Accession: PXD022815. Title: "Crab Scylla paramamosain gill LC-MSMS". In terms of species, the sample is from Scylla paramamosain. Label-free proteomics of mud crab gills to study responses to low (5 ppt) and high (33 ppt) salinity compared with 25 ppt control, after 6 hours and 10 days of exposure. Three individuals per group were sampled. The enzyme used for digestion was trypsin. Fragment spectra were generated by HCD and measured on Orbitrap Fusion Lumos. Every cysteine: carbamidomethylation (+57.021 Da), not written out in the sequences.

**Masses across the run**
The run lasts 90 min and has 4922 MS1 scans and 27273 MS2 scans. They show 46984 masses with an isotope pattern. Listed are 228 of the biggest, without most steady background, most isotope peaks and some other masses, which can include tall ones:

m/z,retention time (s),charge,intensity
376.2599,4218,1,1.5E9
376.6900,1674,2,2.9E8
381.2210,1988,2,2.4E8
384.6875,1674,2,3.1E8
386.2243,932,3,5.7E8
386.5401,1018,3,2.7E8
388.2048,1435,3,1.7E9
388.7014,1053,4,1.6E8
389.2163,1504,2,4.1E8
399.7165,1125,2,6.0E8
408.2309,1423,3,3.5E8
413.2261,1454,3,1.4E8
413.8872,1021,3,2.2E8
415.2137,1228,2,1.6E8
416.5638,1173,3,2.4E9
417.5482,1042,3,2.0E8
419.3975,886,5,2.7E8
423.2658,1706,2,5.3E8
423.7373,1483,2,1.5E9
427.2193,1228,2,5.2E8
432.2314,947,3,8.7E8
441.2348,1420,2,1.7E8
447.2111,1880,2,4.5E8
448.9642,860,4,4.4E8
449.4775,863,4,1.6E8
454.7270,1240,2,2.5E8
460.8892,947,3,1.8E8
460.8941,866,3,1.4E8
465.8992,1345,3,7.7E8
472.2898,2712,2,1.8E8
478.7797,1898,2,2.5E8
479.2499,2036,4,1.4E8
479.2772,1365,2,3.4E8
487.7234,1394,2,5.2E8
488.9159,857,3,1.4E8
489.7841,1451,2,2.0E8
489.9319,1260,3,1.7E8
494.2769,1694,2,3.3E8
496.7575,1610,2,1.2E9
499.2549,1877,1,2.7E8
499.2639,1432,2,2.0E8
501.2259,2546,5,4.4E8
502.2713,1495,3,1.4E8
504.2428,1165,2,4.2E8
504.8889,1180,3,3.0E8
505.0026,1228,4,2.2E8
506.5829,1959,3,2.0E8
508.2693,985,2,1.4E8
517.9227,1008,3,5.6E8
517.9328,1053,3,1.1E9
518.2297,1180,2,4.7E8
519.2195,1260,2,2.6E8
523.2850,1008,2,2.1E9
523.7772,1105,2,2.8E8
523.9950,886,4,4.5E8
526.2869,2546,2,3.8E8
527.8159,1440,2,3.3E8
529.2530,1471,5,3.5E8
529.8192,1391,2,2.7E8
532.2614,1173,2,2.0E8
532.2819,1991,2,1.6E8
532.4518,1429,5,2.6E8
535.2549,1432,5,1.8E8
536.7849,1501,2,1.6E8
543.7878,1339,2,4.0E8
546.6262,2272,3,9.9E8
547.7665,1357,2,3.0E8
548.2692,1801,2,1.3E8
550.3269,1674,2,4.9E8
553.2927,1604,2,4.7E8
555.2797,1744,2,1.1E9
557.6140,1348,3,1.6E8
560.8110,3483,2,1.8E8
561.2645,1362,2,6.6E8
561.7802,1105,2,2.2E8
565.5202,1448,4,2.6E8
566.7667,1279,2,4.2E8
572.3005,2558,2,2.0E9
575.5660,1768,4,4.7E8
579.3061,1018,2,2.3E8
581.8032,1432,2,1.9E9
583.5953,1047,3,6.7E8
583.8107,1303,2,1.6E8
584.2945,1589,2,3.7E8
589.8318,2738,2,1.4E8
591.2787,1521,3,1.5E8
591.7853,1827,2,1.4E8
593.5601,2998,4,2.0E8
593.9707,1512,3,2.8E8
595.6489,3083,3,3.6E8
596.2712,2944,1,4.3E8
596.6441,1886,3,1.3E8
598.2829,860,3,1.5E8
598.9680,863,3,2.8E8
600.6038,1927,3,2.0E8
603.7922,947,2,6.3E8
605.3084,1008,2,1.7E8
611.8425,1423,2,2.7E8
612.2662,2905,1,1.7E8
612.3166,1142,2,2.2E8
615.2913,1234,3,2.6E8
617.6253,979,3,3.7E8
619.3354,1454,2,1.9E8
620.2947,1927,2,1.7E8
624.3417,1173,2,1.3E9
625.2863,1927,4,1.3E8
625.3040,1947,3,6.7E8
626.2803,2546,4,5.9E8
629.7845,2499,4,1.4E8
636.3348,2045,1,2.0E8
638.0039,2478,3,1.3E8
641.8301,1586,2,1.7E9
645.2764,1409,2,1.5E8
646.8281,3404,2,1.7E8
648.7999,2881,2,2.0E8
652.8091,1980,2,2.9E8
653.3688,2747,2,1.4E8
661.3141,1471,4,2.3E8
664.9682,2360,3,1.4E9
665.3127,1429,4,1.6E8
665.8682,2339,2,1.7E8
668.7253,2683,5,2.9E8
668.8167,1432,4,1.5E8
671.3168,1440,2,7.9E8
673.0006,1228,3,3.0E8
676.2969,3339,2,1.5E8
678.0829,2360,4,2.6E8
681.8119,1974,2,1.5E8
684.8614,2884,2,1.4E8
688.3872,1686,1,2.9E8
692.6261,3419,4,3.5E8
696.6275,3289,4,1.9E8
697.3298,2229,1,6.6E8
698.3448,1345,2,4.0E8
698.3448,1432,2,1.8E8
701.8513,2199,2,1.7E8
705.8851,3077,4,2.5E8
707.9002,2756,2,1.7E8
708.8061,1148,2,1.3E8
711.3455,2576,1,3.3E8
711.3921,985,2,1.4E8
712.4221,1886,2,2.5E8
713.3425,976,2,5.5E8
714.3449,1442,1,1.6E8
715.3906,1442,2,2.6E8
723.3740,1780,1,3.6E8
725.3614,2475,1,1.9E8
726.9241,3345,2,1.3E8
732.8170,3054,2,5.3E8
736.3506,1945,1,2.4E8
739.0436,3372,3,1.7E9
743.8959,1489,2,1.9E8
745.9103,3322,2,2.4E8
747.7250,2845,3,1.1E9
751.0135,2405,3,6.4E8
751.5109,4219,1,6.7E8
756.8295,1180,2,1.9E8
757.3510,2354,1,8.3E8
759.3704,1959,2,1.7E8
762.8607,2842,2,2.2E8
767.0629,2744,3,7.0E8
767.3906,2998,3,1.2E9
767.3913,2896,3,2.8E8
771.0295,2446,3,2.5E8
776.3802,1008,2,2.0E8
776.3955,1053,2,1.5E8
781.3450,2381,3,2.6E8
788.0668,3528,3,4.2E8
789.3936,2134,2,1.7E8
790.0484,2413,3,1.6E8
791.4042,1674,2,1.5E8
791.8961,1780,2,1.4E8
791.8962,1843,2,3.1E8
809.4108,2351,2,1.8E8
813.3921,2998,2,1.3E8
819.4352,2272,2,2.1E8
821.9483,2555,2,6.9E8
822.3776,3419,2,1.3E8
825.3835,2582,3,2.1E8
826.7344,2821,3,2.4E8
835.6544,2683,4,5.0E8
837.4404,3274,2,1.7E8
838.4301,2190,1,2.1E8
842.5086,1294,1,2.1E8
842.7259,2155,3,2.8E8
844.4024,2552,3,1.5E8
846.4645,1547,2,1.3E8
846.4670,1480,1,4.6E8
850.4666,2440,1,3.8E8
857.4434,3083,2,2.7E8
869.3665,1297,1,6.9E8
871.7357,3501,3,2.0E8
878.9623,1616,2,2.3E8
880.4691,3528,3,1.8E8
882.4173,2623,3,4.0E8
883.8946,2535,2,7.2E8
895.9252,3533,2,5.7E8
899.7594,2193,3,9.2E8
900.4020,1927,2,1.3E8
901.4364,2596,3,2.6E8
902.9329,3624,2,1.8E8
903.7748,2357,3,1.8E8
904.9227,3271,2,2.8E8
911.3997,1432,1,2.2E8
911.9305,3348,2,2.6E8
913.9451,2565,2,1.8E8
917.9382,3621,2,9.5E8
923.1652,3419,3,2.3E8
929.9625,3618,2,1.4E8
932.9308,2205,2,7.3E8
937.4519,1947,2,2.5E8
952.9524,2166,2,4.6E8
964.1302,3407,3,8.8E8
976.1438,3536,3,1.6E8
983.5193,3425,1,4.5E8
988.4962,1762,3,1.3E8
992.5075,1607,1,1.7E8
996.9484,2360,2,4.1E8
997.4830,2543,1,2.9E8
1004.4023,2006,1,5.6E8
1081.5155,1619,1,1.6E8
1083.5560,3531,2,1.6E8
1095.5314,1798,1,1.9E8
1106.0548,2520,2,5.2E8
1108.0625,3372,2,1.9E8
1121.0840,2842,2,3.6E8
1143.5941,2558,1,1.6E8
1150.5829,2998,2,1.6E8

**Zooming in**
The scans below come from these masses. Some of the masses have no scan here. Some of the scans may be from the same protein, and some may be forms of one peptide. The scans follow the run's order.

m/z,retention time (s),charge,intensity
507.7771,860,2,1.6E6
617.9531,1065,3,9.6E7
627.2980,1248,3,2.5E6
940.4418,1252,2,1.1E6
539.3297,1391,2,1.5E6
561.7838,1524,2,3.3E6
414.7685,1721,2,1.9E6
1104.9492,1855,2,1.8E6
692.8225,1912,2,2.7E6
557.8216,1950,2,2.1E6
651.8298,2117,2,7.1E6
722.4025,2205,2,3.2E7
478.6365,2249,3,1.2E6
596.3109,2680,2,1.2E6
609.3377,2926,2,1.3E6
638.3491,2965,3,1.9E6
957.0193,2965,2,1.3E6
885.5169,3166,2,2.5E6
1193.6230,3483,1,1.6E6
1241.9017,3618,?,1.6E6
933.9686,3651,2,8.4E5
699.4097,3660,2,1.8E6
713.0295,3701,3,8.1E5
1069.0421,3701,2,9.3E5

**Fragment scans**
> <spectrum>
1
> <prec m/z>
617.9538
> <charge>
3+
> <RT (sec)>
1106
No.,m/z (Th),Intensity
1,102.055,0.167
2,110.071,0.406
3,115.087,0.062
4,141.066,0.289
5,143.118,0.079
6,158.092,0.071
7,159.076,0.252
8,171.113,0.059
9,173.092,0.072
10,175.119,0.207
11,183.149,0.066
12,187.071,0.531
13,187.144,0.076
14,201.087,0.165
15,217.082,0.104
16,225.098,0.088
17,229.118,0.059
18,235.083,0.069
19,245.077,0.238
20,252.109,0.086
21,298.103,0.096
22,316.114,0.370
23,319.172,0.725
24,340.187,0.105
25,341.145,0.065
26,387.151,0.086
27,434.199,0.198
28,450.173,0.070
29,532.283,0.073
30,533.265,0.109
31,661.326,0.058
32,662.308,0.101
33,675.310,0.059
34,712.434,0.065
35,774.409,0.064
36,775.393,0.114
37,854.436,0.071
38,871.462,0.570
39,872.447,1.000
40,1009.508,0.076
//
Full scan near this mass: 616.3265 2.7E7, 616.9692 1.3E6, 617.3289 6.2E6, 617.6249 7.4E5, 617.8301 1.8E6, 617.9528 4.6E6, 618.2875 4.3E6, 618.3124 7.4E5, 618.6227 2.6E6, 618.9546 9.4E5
First choice: unknown

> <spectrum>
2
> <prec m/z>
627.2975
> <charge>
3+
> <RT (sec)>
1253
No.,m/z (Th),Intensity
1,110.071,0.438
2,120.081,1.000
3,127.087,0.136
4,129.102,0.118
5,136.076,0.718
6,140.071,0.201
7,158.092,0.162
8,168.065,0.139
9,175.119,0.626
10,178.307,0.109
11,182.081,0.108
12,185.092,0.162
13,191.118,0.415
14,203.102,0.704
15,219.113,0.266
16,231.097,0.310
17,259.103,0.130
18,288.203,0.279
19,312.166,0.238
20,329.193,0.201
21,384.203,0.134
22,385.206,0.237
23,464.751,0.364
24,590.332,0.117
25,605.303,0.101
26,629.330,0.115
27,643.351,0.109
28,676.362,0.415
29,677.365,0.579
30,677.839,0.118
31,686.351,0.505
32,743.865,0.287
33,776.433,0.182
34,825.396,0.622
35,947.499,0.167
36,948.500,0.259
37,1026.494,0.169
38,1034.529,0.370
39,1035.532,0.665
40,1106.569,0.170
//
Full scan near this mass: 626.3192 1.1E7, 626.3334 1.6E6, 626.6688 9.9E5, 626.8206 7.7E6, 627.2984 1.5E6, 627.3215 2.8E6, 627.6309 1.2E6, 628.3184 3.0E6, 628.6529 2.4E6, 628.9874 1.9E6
First choice: TEYDNTIDRESINPGR, almost certain
Source protein: Phosphotransferase (O3P69_000998, A0AAW0USS4)
Peak annotations: 136.076 (immonium Y), 158.092 (y1-NH3), 175.119 (y1), 203.102 (a2), 231.097 (b2), 312.166 (y3-NH3), 329.193 (y3), 464.751 (y8 2+), 629.330 (y11 2+), 643.351 (y6), 677.839 (y12-NH3 2+), 686.351 (y12 2+), 743.865 (y13 2+), 825.396 (y14 2+), 1026.494 (y9-NH3)

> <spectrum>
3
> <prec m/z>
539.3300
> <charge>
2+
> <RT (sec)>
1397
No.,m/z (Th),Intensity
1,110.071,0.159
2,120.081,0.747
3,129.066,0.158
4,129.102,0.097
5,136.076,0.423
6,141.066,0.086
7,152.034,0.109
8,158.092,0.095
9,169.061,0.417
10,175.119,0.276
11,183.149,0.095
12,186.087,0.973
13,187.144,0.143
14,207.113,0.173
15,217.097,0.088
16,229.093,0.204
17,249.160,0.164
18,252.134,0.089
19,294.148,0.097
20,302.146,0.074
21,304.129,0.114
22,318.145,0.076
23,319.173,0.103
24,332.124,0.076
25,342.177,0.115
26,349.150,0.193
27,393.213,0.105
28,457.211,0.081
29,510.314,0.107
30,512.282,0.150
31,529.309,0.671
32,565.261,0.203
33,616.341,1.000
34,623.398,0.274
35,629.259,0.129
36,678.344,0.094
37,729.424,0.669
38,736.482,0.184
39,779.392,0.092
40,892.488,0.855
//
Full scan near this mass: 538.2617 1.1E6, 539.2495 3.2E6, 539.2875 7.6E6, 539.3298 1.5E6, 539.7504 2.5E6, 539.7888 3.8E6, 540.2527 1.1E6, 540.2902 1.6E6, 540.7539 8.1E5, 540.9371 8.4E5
First choice: NNLIIVVHR, highly likely
Source protein: Uncharacterized protein (O3P69_012233, A0AAW0TC78)
Peak annotations: 110.071 (immonium H), 158.092 (y1-NH3), 175.119 (y1), 229.093 (b2), 342.177 (b3), 510.314 (y4), 623.398 (y5), 736.482 (y6)

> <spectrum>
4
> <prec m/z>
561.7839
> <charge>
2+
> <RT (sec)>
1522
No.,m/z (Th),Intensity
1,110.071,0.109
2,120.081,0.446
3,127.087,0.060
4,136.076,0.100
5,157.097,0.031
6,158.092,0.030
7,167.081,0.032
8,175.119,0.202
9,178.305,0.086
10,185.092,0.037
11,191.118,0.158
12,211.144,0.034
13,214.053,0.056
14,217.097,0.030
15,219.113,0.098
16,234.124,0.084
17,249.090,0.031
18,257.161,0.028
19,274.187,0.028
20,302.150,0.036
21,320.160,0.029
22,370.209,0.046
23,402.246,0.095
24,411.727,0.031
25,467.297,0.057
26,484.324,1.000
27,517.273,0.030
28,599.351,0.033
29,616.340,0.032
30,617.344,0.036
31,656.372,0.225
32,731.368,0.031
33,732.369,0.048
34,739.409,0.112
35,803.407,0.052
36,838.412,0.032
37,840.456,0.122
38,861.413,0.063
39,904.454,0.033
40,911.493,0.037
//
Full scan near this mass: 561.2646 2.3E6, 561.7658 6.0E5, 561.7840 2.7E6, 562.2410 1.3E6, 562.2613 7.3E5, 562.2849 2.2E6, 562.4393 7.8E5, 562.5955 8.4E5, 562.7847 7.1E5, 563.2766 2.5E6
First choice: FATM(+15.99)GDPLVR, almost certain
Source protein: Transmembrane protein (O3P69_012646, A0AAW0SBZ8)
Peak annotations: 120.081 (immonium F), 158.092 (y1-NH3), 175.119 (y1), 191.118 (a2), 211.144 (PL internal), 219.113 (b2), 249.090 (TM(+15.99) internal), 257.161 (y2-NH3), 274.187 (y2), 302.150 (b3-H2O), 320.160 (b3), 467.297 (y4-NH3), 484.324 (y4), 599.351 (y5), 656.372 (y6), 739.409 (y7-CH4SO), 803.407 (y7), 840.456 (y8-CH4SO), 904.454 (y8), 911.493 (y9-CH4SO)

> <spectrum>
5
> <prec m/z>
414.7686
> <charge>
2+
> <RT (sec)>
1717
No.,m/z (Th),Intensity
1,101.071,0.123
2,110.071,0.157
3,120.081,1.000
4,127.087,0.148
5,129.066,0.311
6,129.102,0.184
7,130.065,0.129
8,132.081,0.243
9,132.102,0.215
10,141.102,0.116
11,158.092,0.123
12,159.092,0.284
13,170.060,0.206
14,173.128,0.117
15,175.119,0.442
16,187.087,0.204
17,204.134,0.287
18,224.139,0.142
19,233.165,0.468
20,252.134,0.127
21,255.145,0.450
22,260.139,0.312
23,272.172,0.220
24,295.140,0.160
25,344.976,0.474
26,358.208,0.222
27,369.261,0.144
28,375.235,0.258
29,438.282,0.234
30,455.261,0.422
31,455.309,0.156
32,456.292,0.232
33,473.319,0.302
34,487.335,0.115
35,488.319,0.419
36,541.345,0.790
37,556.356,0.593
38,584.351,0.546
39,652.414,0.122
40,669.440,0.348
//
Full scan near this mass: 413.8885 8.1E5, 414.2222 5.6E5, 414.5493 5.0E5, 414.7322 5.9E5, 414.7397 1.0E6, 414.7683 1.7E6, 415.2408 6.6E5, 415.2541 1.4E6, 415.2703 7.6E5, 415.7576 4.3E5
First choice: RIVSQLL, about even
Source protein: vesicle-fusing ATPase (O3P69_012984, A0AAW0TRK6), if the peptide is right
Peak annotations: 101.071 (immonium Q), 132.102 (y1), 369.261 (b3), 438.282 (b4-H2O), 456.292 (b4), 556.356 (a5), 584.351 (b5)

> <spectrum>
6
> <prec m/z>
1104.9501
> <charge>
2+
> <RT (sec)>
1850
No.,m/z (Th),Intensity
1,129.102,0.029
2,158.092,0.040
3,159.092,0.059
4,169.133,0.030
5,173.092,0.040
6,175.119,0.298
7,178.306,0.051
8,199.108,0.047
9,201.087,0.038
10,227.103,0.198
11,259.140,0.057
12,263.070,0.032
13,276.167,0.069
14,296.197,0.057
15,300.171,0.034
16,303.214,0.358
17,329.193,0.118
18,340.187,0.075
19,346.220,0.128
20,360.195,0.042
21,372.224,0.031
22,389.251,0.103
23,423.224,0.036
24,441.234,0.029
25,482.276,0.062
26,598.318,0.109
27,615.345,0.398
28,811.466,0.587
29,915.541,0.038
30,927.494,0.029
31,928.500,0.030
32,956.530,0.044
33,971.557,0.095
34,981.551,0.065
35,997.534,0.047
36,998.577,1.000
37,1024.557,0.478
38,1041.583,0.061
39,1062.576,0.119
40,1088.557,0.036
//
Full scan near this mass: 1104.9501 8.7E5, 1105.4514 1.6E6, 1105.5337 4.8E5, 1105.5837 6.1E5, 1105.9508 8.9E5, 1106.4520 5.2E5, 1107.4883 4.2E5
First choice: AEGDNM(+15.99)DM(+15.99)EEEDPVPEITR, highly likely
Source protein: vesicle-fusing ATPase (O3P69_012984, A0AAW0TRK6)
Peak annotations: 158.092 (y1-NH3), 173.092 (a2), 175.119 (y1), 201.087 (b2), 259.140 (y2-NH3), 276.167 (y2), 340.187 (PEI internal), 372.224 (y3-NH3), 389.251 (y3), 423.224 (PVPE internal), 441.234 (PEIT internal), 598.318 (y5-NH3), 615.345 (y5), 811.466 (y7)

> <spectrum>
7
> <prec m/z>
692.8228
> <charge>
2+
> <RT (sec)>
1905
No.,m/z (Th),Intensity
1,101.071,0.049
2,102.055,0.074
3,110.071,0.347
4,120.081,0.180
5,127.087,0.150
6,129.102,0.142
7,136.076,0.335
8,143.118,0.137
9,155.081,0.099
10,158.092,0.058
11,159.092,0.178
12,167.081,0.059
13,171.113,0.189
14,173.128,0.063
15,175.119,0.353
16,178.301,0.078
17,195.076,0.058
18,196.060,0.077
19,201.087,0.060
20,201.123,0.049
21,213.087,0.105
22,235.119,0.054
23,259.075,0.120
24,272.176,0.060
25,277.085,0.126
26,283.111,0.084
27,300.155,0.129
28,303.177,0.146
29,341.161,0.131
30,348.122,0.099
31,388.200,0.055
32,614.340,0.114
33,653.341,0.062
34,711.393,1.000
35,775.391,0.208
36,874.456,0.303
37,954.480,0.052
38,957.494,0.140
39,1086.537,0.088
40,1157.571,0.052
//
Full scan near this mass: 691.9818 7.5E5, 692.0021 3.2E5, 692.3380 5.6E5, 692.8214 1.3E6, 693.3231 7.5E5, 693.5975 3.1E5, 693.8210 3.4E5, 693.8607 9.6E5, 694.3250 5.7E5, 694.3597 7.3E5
First choice: VAEM(+15.99)YPGWIM(+15.99)R, highly likely
Source protein: Transmembrane protein (O3P69_012646, A0AAW0SBZ8)
Peak annotations: 102.055 (immonium E), 136.076 (immonium Y), 143.118 (a2), 158.092 (y1-NH3), 159.092 (immonium W), 171.113 (b2), 175.119 (y1), 300.155 (b3), 341.161 (PGW internal), 348.122 (AEM(+15.99) internal), 388.200 (y6 2+), 614.340 (y5-CH4SO), 711.393 (y6-CH4SO), 775.391 (y6), 874.456 (y7-CH4SO)

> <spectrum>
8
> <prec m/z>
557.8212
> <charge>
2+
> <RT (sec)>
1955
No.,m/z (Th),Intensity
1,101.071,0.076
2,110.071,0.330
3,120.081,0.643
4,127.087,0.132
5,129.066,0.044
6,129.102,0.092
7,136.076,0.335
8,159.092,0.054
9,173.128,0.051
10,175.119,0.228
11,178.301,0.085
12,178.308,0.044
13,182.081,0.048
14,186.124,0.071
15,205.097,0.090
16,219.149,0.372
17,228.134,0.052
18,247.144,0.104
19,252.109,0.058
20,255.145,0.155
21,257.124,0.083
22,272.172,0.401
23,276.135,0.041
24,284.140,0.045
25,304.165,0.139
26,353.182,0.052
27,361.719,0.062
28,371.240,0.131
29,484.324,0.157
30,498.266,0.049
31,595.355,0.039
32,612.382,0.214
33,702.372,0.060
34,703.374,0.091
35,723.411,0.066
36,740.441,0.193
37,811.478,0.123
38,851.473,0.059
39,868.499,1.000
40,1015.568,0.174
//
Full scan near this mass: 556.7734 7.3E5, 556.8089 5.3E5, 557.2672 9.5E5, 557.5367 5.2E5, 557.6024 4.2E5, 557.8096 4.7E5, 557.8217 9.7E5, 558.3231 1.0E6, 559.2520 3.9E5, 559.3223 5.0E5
First choice: VFGAQQLVPR, almost certain
Source protein: Transmembrane protein (O3P69_012646, A0AAW0SBZ8)
Peak annotations: 101.071 (immonium Q), 120.081 (immonium F), 129.066 (GA internal), 175.119 (y1), 205.097 (FG internal), 219.149 (a2), 247.144 (b2), 255.145 (y2-NH3), 257.124 (QQ internal), 272.172 (y2), 276.135 (FGA internal), 304.165 (b3), 371.240 (y3), 484.324 (y4), 595.355 (y5-NH3), 612.382 (y5), 723.411 (y6-NH3), 740.441 (y6), 811.478 (y7), 851.473 (y8-NH3), 868.499 (y8), 1015.568 (y9)

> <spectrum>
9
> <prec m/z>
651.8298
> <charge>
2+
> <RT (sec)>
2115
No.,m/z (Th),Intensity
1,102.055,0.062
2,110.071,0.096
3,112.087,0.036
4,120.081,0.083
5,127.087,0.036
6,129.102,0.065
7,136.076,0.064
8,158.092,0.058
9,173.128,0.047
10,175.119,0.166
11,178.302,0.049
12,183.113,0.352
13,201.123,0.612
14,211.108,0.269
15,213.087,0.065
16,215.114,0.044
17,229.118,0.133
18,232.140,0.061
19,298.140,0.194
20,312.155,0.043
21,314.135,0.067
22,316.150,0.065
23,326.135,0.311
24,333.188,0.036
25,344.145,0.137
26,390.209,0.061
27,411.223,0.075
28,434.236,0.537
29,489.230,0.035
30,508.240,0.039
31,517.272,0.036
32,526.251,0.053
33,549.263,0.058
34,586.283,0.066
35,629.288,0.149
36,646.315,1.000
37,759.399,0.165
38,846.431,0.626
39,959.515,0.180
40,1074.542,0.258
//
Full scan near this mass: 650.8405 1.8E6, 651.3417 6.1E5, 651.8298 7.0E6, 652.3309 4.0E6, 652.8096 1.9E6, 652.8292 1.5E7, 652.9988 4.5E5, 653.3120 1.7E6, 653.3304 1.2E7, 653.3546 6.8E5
First choice: EVDISIPDTTGR, almost certain
Source protein: vesicle-fusing ATPase (O3P69_012984, A0AAW0TRK6)
Peak annotations: 102.055 (a1), 112.087 (immonium R-NH3), 158.092 (y1-NH3), 175.119 (y1), 201.123 (a2), 211.108 (b2-H2O), 213.087 (PD internal), 215.114 (y2-NH3), 229.118 (b2), 232.140 (y2), 314.135 (PDT internal), 316.150 (a3), 326.135 (b3-H2O), 333.188 (y3), 344.145 (b3), 434.236 (y4), 526.251 (b5-H2O), 549.263 (y5), 629.288 (y6-NH3), 646.315 (y6), 759.399 (y7), 846.431 (y8), 959.515 (y9), 1074.542 (y10)

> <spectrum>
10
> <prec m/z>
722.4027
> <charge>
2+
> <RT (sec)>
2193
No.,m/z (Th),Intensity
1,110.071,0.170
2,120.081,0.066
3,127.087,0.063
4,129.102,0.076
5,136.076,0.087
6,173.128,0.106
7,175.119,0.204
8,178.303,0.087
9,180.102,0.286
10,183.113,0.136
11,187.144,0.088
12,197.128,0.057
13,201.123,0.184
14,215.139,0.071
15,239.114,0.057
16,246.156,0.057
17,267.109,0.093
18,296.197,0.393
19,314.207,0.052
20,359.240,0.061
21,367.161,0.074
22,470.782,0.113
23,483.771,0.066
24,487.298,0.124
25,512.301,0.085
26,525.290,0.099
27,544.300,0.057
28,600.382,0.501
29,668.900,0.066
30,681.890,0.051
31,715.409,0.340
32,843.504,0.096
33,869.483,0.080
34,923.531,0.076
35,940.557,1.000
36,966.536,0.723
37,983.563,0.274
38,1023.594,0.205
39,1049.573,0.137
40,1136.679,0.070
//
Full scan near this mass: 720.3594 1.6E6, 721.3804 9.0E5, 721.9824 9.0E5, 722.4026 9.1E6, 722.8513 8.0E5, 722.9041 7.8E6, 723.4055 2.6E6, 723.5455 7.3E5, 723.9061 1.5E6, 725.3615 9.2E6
First choice: unknown

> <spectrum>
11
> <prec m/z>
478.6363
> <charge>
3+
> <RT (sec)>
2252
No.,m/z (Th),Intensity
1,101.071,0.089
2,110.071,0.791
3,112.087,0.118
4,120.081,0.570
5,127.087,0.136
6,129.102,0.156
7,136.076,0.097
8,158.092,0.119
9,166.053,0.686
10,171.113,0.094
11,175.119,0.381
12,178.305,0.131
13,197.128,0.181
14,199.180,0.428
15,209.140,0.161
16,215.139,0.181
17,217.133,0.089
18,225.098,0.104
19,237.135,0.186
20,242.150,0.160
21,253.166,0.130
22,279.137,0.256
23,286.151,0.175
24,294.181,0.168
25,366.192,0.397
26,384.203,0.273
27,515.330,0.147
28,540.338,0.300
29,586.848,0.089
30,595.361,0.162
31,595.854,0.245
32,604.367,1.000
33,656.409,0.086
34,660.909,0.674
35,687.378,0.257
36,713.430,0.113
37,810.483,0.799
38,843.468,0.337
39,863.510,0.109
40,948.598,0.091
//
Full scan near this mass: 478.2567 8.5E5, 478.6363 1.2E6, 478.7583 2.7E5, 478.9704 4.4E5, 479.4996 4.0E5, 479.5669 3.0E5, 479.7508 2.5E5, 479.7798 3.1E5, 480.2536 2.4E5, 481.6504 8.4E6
First choice: ILQLRPGPTLLGR, almost certain
Source protein: Glycogen debranching enzyme (O3P69_011987, A0AAW0SGA8)
Peak annotations: 101.071 (immonium Q), 112.087 (immonium R-NH3), 158.092 (y1-NH3), 171.113 (LG internal), 175.119 (y1), 197.128 (TL-H2O internal), 199.180 (a2), 215.139 (TL internal), 242.150 (LQ internal), 540.338 (y10 2+), 595.361 (y11-H2O 2+), 595.854 (y11-NH3 2+), 604.367 (y11 2+), 656.409 (y6), 660.909 (y12 2+), 713.430 (y7), 810.483 (y8)

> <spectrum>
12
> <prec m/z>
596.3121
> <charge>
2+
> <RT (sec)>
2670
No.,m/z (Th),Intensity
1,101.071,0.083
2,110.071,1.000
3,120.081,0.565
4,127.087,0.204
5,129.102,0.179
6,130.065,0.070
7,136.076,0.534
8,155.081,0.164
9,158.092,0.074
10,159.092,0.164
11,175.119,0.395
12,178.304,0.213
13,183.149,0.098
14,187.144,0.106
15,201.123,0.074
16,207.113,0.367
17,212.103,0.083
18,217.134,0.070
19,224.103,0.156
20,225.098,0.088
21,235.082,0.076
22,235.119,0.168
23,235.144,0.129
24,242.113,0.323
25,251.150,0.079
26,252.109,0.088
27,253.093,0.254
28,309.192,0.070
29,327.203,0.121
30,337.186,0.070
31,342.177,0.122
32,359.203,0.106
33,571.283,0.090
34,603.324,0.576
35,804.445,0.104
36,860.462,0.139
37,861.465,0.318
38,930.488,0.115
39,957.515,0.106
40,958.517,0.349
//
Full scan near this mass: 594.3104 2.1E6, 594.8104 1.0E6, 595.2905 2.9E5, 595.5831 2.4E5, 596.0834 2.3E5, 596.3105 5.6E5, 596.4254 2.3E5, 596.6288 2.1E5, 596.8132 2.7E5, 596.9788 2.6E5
First choice: SFPGSLPFPSR, almost certain
Source protein: Transmembrane protein (O3P69_012646, A0AAW0SBZ8)
Peak annotations: 120.081 (immonium F), 158.092 (y1-NH3), 175.119 (y1), 207.113 (a2), 224.103 (PGS-H2O internal), 242.113 (PGS internal), 342.177 (y3-NH3), 359.203 (y3), 571.283 (b6-H2O), 603.324 (y5), 860.462 (y8), 957.515 (y9)

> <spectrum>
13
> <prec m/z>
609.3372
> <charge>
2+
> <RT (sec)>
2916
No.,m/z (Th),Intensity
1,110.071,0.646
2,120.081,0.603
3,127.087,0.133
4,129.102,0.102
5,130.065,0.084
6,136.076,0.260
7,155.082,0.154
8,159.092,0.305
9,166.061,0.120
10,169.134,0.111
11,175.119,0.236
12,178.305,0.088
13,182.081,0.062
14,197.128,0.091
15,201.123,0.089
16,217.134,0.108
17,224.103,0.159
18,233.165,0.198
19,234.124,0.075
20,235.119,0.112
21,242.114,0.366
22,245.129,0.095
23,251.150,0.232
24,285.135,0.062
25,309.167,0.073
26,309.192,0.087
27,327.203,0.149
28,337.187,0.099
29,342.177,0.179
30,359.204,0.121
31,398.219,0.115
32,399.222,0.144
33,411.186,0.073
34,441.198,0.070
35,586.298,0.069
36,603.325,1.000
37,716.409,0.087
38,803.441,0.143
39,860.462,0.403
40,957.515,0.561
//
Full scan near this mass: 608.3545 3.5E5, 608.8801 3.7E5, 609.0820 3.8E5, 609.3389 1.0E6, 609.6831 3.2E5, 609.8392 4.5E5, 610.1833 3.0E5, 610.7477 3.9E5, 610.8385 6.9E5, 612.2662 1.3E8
First choice: IFPGSLPFPSR, almost certain
Source protein: a variant or close relative of Transmembrane protein (O3P69_012646, A0AAW0SBZ8)
Peak annotations: 120.081 (immonium F), 127.087 (PG-CO internal), 155.082 (PG internal), 175.119 (y1), 201.123 (SL internal), 217.134 (FP-CO internal), 224.103 (PGS-H2O internal), 233.165 (a2), 242.114 (PGS internal), 245.129 (FP internal), 342.177 (y3-NH3), 359.204 (y3), 586.298 (y5-NH3), 603.325 (y5), 716.409 (y6), 803.441 (y7), 860.462 (y8), 957.515 (y9)

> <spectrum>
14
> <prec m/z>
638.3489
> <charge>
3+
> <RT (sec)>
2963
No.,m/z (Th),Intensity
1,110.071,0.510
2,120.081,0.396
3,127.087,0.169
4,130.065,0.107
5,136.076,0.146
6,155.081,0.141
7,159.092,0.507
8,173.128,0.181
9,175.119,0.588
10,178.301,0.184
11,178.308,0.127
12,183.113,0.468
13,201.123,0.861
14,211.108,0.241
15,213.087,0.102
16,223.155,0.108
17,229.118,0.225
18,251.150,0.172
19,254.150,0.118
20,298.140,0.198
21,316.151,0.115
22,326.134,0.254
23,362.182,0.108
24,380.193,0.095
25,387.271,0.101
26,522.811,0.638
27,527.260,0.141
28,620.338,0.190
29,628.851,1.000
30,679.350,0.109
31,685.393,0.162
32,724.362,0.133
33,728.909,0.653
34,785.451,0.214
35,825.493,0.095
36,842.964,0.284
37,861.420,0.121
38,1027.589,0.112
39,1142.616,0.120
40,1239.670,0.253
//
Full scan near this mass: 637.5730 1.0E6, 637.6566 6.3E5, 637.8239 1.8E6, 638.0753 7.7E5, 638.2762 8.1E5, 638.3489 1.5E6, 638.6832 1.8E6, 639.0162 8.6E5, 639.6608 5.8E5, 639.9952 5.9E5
First choice: EVDISIPDTTGRLEVLR, almost certain
Source protein: vesicle-fusing ATPase (O3P69_012984, A0AAW0TRK6)
Peak annotations: 175.119 (y1), 201.123 (a2), 211.108 (b2-H2O), 213.087 (PD internal), 229.118 (b2), 316.151 (a3), 326.134 (b3-H2O), 387.271 (y3), 522.811 (y9 2+), 620.338 (y11-NH3 2+), 628.851 (y11 2+), 685.393 (y12 2+), 728.909 (y13 2+), 785.451 (y14 2+), 825.493 (y7-NH3), 842.964 (y15 2+), 1027.589 (y9-NH3), 1142.616 (y10-NH3), 1239.670 (y11-NH3)

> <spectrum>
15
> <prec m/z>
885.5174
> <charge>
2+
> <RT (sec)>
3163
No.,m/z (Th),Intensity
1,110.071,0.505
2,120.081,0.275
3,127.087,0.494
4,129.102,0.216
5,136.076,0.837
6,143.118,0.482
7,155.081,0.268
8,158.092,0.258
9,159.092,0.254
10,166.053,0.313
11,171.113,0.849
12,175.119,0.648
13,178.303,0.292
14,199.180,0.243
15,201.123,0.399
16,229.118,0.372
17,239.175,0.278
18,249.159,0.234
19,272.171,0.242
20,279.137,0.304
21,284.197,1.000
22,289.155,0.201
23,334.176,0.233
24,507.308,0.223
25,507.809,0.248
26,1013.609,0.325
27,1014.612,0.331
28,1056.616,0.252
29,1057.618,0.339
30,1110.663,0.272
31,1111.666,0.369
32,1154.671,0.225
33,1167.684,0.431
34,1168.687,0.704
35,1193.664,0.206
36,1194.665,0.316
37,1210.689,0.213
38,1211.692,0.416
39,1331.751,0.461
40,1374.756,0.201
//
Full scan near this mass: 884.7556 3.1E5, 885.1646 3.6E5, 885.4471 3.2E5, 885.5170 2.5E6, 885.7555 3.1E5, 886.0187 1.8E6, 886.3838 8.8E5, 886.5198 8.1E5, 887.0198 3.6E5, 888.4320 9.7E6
First choice: no confident match

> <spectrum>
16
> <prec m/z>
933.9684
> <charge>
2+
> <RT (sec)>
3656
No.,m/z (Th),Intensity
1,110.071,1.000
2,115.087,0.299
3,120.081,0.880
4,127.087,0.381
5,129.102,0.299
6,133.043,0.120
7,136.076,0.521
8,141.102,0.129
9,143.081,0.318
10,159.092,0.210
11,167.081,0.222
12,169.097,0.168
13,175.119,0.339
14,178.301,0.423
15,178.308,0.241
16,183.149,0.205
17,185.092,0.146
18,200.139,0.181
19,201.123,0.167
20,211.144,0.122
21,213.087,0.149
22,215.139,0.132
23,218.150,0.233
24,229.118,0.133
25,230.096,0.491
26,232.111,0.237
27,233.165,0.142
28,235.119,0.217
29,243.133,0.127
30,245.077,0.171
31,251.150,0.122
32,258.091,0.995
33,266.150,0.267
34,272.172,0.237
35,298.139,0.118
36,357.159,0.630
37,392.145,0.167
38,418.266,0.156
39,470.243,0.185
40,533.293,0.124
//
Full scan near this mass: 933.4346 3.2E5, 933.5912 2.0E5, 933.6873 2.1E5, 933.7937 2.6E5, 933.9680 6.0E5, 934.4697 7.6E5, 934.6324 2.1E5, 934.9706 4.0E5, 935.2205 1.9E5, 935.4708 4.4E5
First choice: AAAPCVLFFDELDSIAK, highly likely
Source protein: vesicle-fusing ATPase (O3P69_012984, A0AAW0TRK6)
Peak annotations: 115.087 (a2), 120.081 (immonium F), 129.102 (y1-H2O), 133.043 (immonium C(cam)), 143.081 (b2), 200.139 (y2-H2O), 201.123 (y2-NH3), 218.150 (y2), 418.266 (y4), 533.293 (y5)

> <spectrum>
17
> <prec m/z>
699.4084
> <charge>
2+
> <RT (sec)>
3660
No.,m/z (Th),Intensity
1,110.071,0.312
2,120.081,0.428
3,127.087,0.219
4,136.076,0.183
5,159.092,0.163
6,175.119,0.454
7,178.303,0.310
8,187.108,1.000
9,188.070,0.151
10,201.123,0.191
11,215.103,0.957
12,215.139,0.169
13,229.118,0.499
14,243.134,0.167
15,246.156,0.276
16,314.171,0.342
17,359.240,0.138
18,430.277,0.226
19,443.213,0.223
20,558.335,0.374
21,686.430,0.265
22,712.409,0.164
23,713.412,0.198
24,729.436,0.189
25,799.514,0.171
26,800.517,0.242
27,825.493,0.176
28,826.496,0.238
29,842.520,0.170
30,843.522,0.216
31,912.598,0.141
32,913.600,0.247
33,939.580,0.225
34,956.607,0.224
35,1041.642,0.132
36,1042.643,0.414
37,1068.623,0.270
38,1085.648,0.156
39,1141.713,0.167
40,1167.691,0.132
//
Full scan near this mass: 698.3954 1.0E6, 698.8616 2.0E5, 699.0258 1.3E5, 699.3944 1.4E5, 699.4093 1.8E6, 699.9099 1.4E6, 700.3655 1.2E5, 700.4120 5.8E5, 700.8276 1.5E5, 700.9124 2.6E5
First choice: DVVELLK(+43.01)QAIAR, highly likely
Source protein: Phosphotransferase (O3P69_000998, A0AAW0USS4)
Peak annotations: 175.119 (y1), 187.108 (a2), 201.123 (VE-CO internal), 215.103 (b2), 215.139 (EL-CO internal), 229.118 (VE internal), 243.134 (EL internal), 246.156 (y2), 314.171 (b3), 359.240 (y3), 430.277 (y4), 443.213 (b4), 558.335 (y5), 712.409 (y6-NH3), 729.436 (y6), 825.493 (y7-NH3), 842.520 (y7)

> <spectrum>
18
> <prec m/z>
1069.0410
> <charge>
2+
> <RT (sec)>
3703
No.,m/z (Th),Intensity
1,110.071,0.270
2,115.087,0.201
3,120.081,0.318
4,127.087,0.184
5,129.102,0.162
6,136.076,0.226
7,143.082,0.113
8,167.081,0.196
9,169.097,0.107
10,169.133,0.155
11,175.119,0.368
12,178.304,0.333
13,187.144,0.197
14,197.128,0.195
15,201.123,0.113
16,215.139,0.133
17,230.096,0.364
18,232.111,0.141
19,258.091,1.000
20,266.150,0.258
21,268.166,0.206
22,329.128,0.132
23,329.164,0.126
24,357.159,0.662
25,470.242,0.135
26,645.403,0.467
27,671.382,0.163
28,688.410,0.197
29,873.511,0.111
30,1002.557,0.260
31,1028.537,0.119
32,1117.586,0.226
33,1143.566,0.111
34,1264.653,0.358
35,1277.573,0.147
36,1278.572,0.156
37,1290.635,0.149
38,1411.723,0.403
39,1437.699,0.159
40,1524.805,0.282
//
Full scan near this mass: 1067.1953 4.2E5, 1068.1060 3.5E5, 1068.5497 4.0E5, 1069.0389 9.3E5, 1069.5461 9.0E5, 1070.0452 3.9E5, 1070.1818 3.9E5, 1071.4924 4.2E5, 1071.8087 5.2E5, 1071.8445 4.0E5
First choice: none found

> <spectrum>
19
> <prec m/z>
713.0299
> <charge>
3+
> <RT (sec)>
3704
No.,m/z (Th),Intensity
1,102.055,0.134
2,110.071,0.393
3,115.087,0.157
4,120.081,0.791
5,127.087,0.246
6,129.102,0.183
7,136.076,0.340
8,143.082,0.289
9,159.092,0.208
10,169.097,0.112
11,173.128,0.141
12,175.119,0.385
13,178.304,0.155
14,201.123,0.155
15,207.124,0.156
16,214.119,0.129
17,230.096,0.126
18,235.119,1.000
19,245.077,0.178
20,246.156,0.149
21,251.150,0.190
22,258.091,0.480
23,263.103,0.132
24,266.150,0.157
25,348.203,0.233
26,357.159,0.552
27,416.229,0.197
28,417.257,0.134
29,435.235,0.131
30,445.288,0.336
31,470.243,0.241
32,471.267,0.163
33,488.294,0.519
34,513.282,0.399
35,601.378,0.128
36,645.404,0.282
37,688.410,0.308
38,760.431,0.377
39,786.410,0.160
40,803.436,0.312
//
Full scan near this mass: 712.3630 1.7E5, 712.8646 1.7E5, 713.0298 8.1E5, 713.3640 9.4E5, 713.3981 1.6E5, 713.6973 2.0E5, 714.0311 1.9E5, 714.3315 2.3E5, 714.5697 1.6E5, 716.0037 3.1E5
Relative to scan 16, the neutral mass is about 270.15 Da heavier. Shared peaks include that scan's b2. Moved by the same mass: that scan's y2 to 488.294 (y4 here), y4 to 688.410 (y6 here), y5 to 803.436 (y7 here).
First choice: AAAPCVLFFDELDSIAK(+43.01)AR, highly likely
Source protein: vesicle-fusing ATPase (O3P69_012984, A0AAW0TRK6)
Peak annotations: 102.055 (immonium E), 115.087 (a2), 120.081 (immonium F), 143.082 (b2), 175.119 (y1), 214.119 (b3), 246.156 (y2), 357.159 (PCV internal), 417.257 (y3), 470.243 (PCVL internal), 471.267 (y4-NH3), 488.294 (y4), 601.378 (y5), 688.410 (y6), 786.410 (y7-NH3), 803.436 (y7)

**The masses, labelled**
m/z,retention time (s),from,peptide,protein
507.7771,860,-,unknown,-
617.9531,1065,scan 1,unknown,-
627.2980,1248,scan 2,TEYDNTIDRESINPGR,Phosphotransferase (A0AAW0USS4)
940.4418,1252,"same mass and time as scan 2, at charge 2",TEYDNTIDRESINPGR,Phosphotransferase (A0AAW0USS4)
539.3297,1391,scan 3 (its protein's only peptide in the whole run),NNLIIVVHR,Uncharacterized protein (A0AAW0TC78) (rests on one peptide)
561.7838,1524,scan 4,FATM(+15.99)GDPLVR,Transmembrane protein (A0AAW0SBZ8)
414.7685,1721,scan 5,RIVSQLL (uncertain),"vesicle-fusing ATPase (A0AAW0TRK6), if the peptide is right"
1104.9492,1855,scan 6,AEGDNM(+15.99)DM(+15.99)EEEDPVPEITR,vesicle-fusing ATPase (A0AAW0TRK6)
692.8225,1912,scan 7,VAEM(+15.99)YPGWIM(+15.99)R,Transmembrane protein (A0AAW0SBZ8)
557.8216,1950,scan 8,VFGAQQLVPR,Transmembrane protein (A0AAW0SBZ8)
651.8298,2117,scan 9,EVDISIPDTTGR,vesicle-fusing ATPase (A0AAW0TRK6)
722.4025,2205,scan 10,unknown,-
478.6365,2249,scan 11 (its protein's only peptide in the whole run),ILQLRPGPTLLGR,Glycogen debranching enzyme (A0AAW0SGA8) (rests on one peptide)
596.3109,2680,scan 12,SFPGSLPFPSR,Transmembrane protein (A0AAW0SBZ8)
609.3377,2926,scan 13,IFPGSLPFPSR,a variant or close relative of Transmembrane protein (A0AAW0SBZ8)
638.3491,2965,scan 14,EVDISIPDTTGRLEVLR,vesicle-fusing ATPase (A0AAW0TRK6)
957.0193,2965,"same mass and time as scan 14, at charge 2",EVDISIPDTTGRLEVLR,vesicle-fusing ATPase (A0AAW0TRK6)
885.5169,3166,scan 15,unknown,-
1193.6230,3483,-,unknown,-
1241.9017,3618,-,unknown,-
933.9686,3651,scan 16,AAAPCVLFFDELDSIAK,vesicle-fusing ATPase (A0AAW0TRK6)
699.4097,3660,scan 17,DVVELLK(+43.01)QAIAR,Phosphotransferase (A0AAW0USS4)
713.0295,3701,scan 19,AAAPCVLFFDELDSIAK(+43.01)AR,vesicle-fusing ATPase (A0AAW0TRK6)
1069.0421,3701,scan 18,unknown,-

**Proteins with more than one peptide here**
- Scans 2 and 17: 2 peptides of Phosphotransferase (O3P69_000998, A0AAW0USS4). These scans cover residues 222-233 and 316-331 of its 505 residues.
- Scans 4, 7, 8, 12 and 13: 5 peptides of Transmembrane protein (O3P69_012646, A0AAW0SBZ8) or of its close relatives.
- Scans 6, 9, 14, 16 and 19: 5 peptides of vesicle-fusing ATPase (O3P69_012984, A0AAW0TRK6). These scans cover residues 401-417, 603-621 and 749-767 of its 834 residues. Scan 5 may belong here too.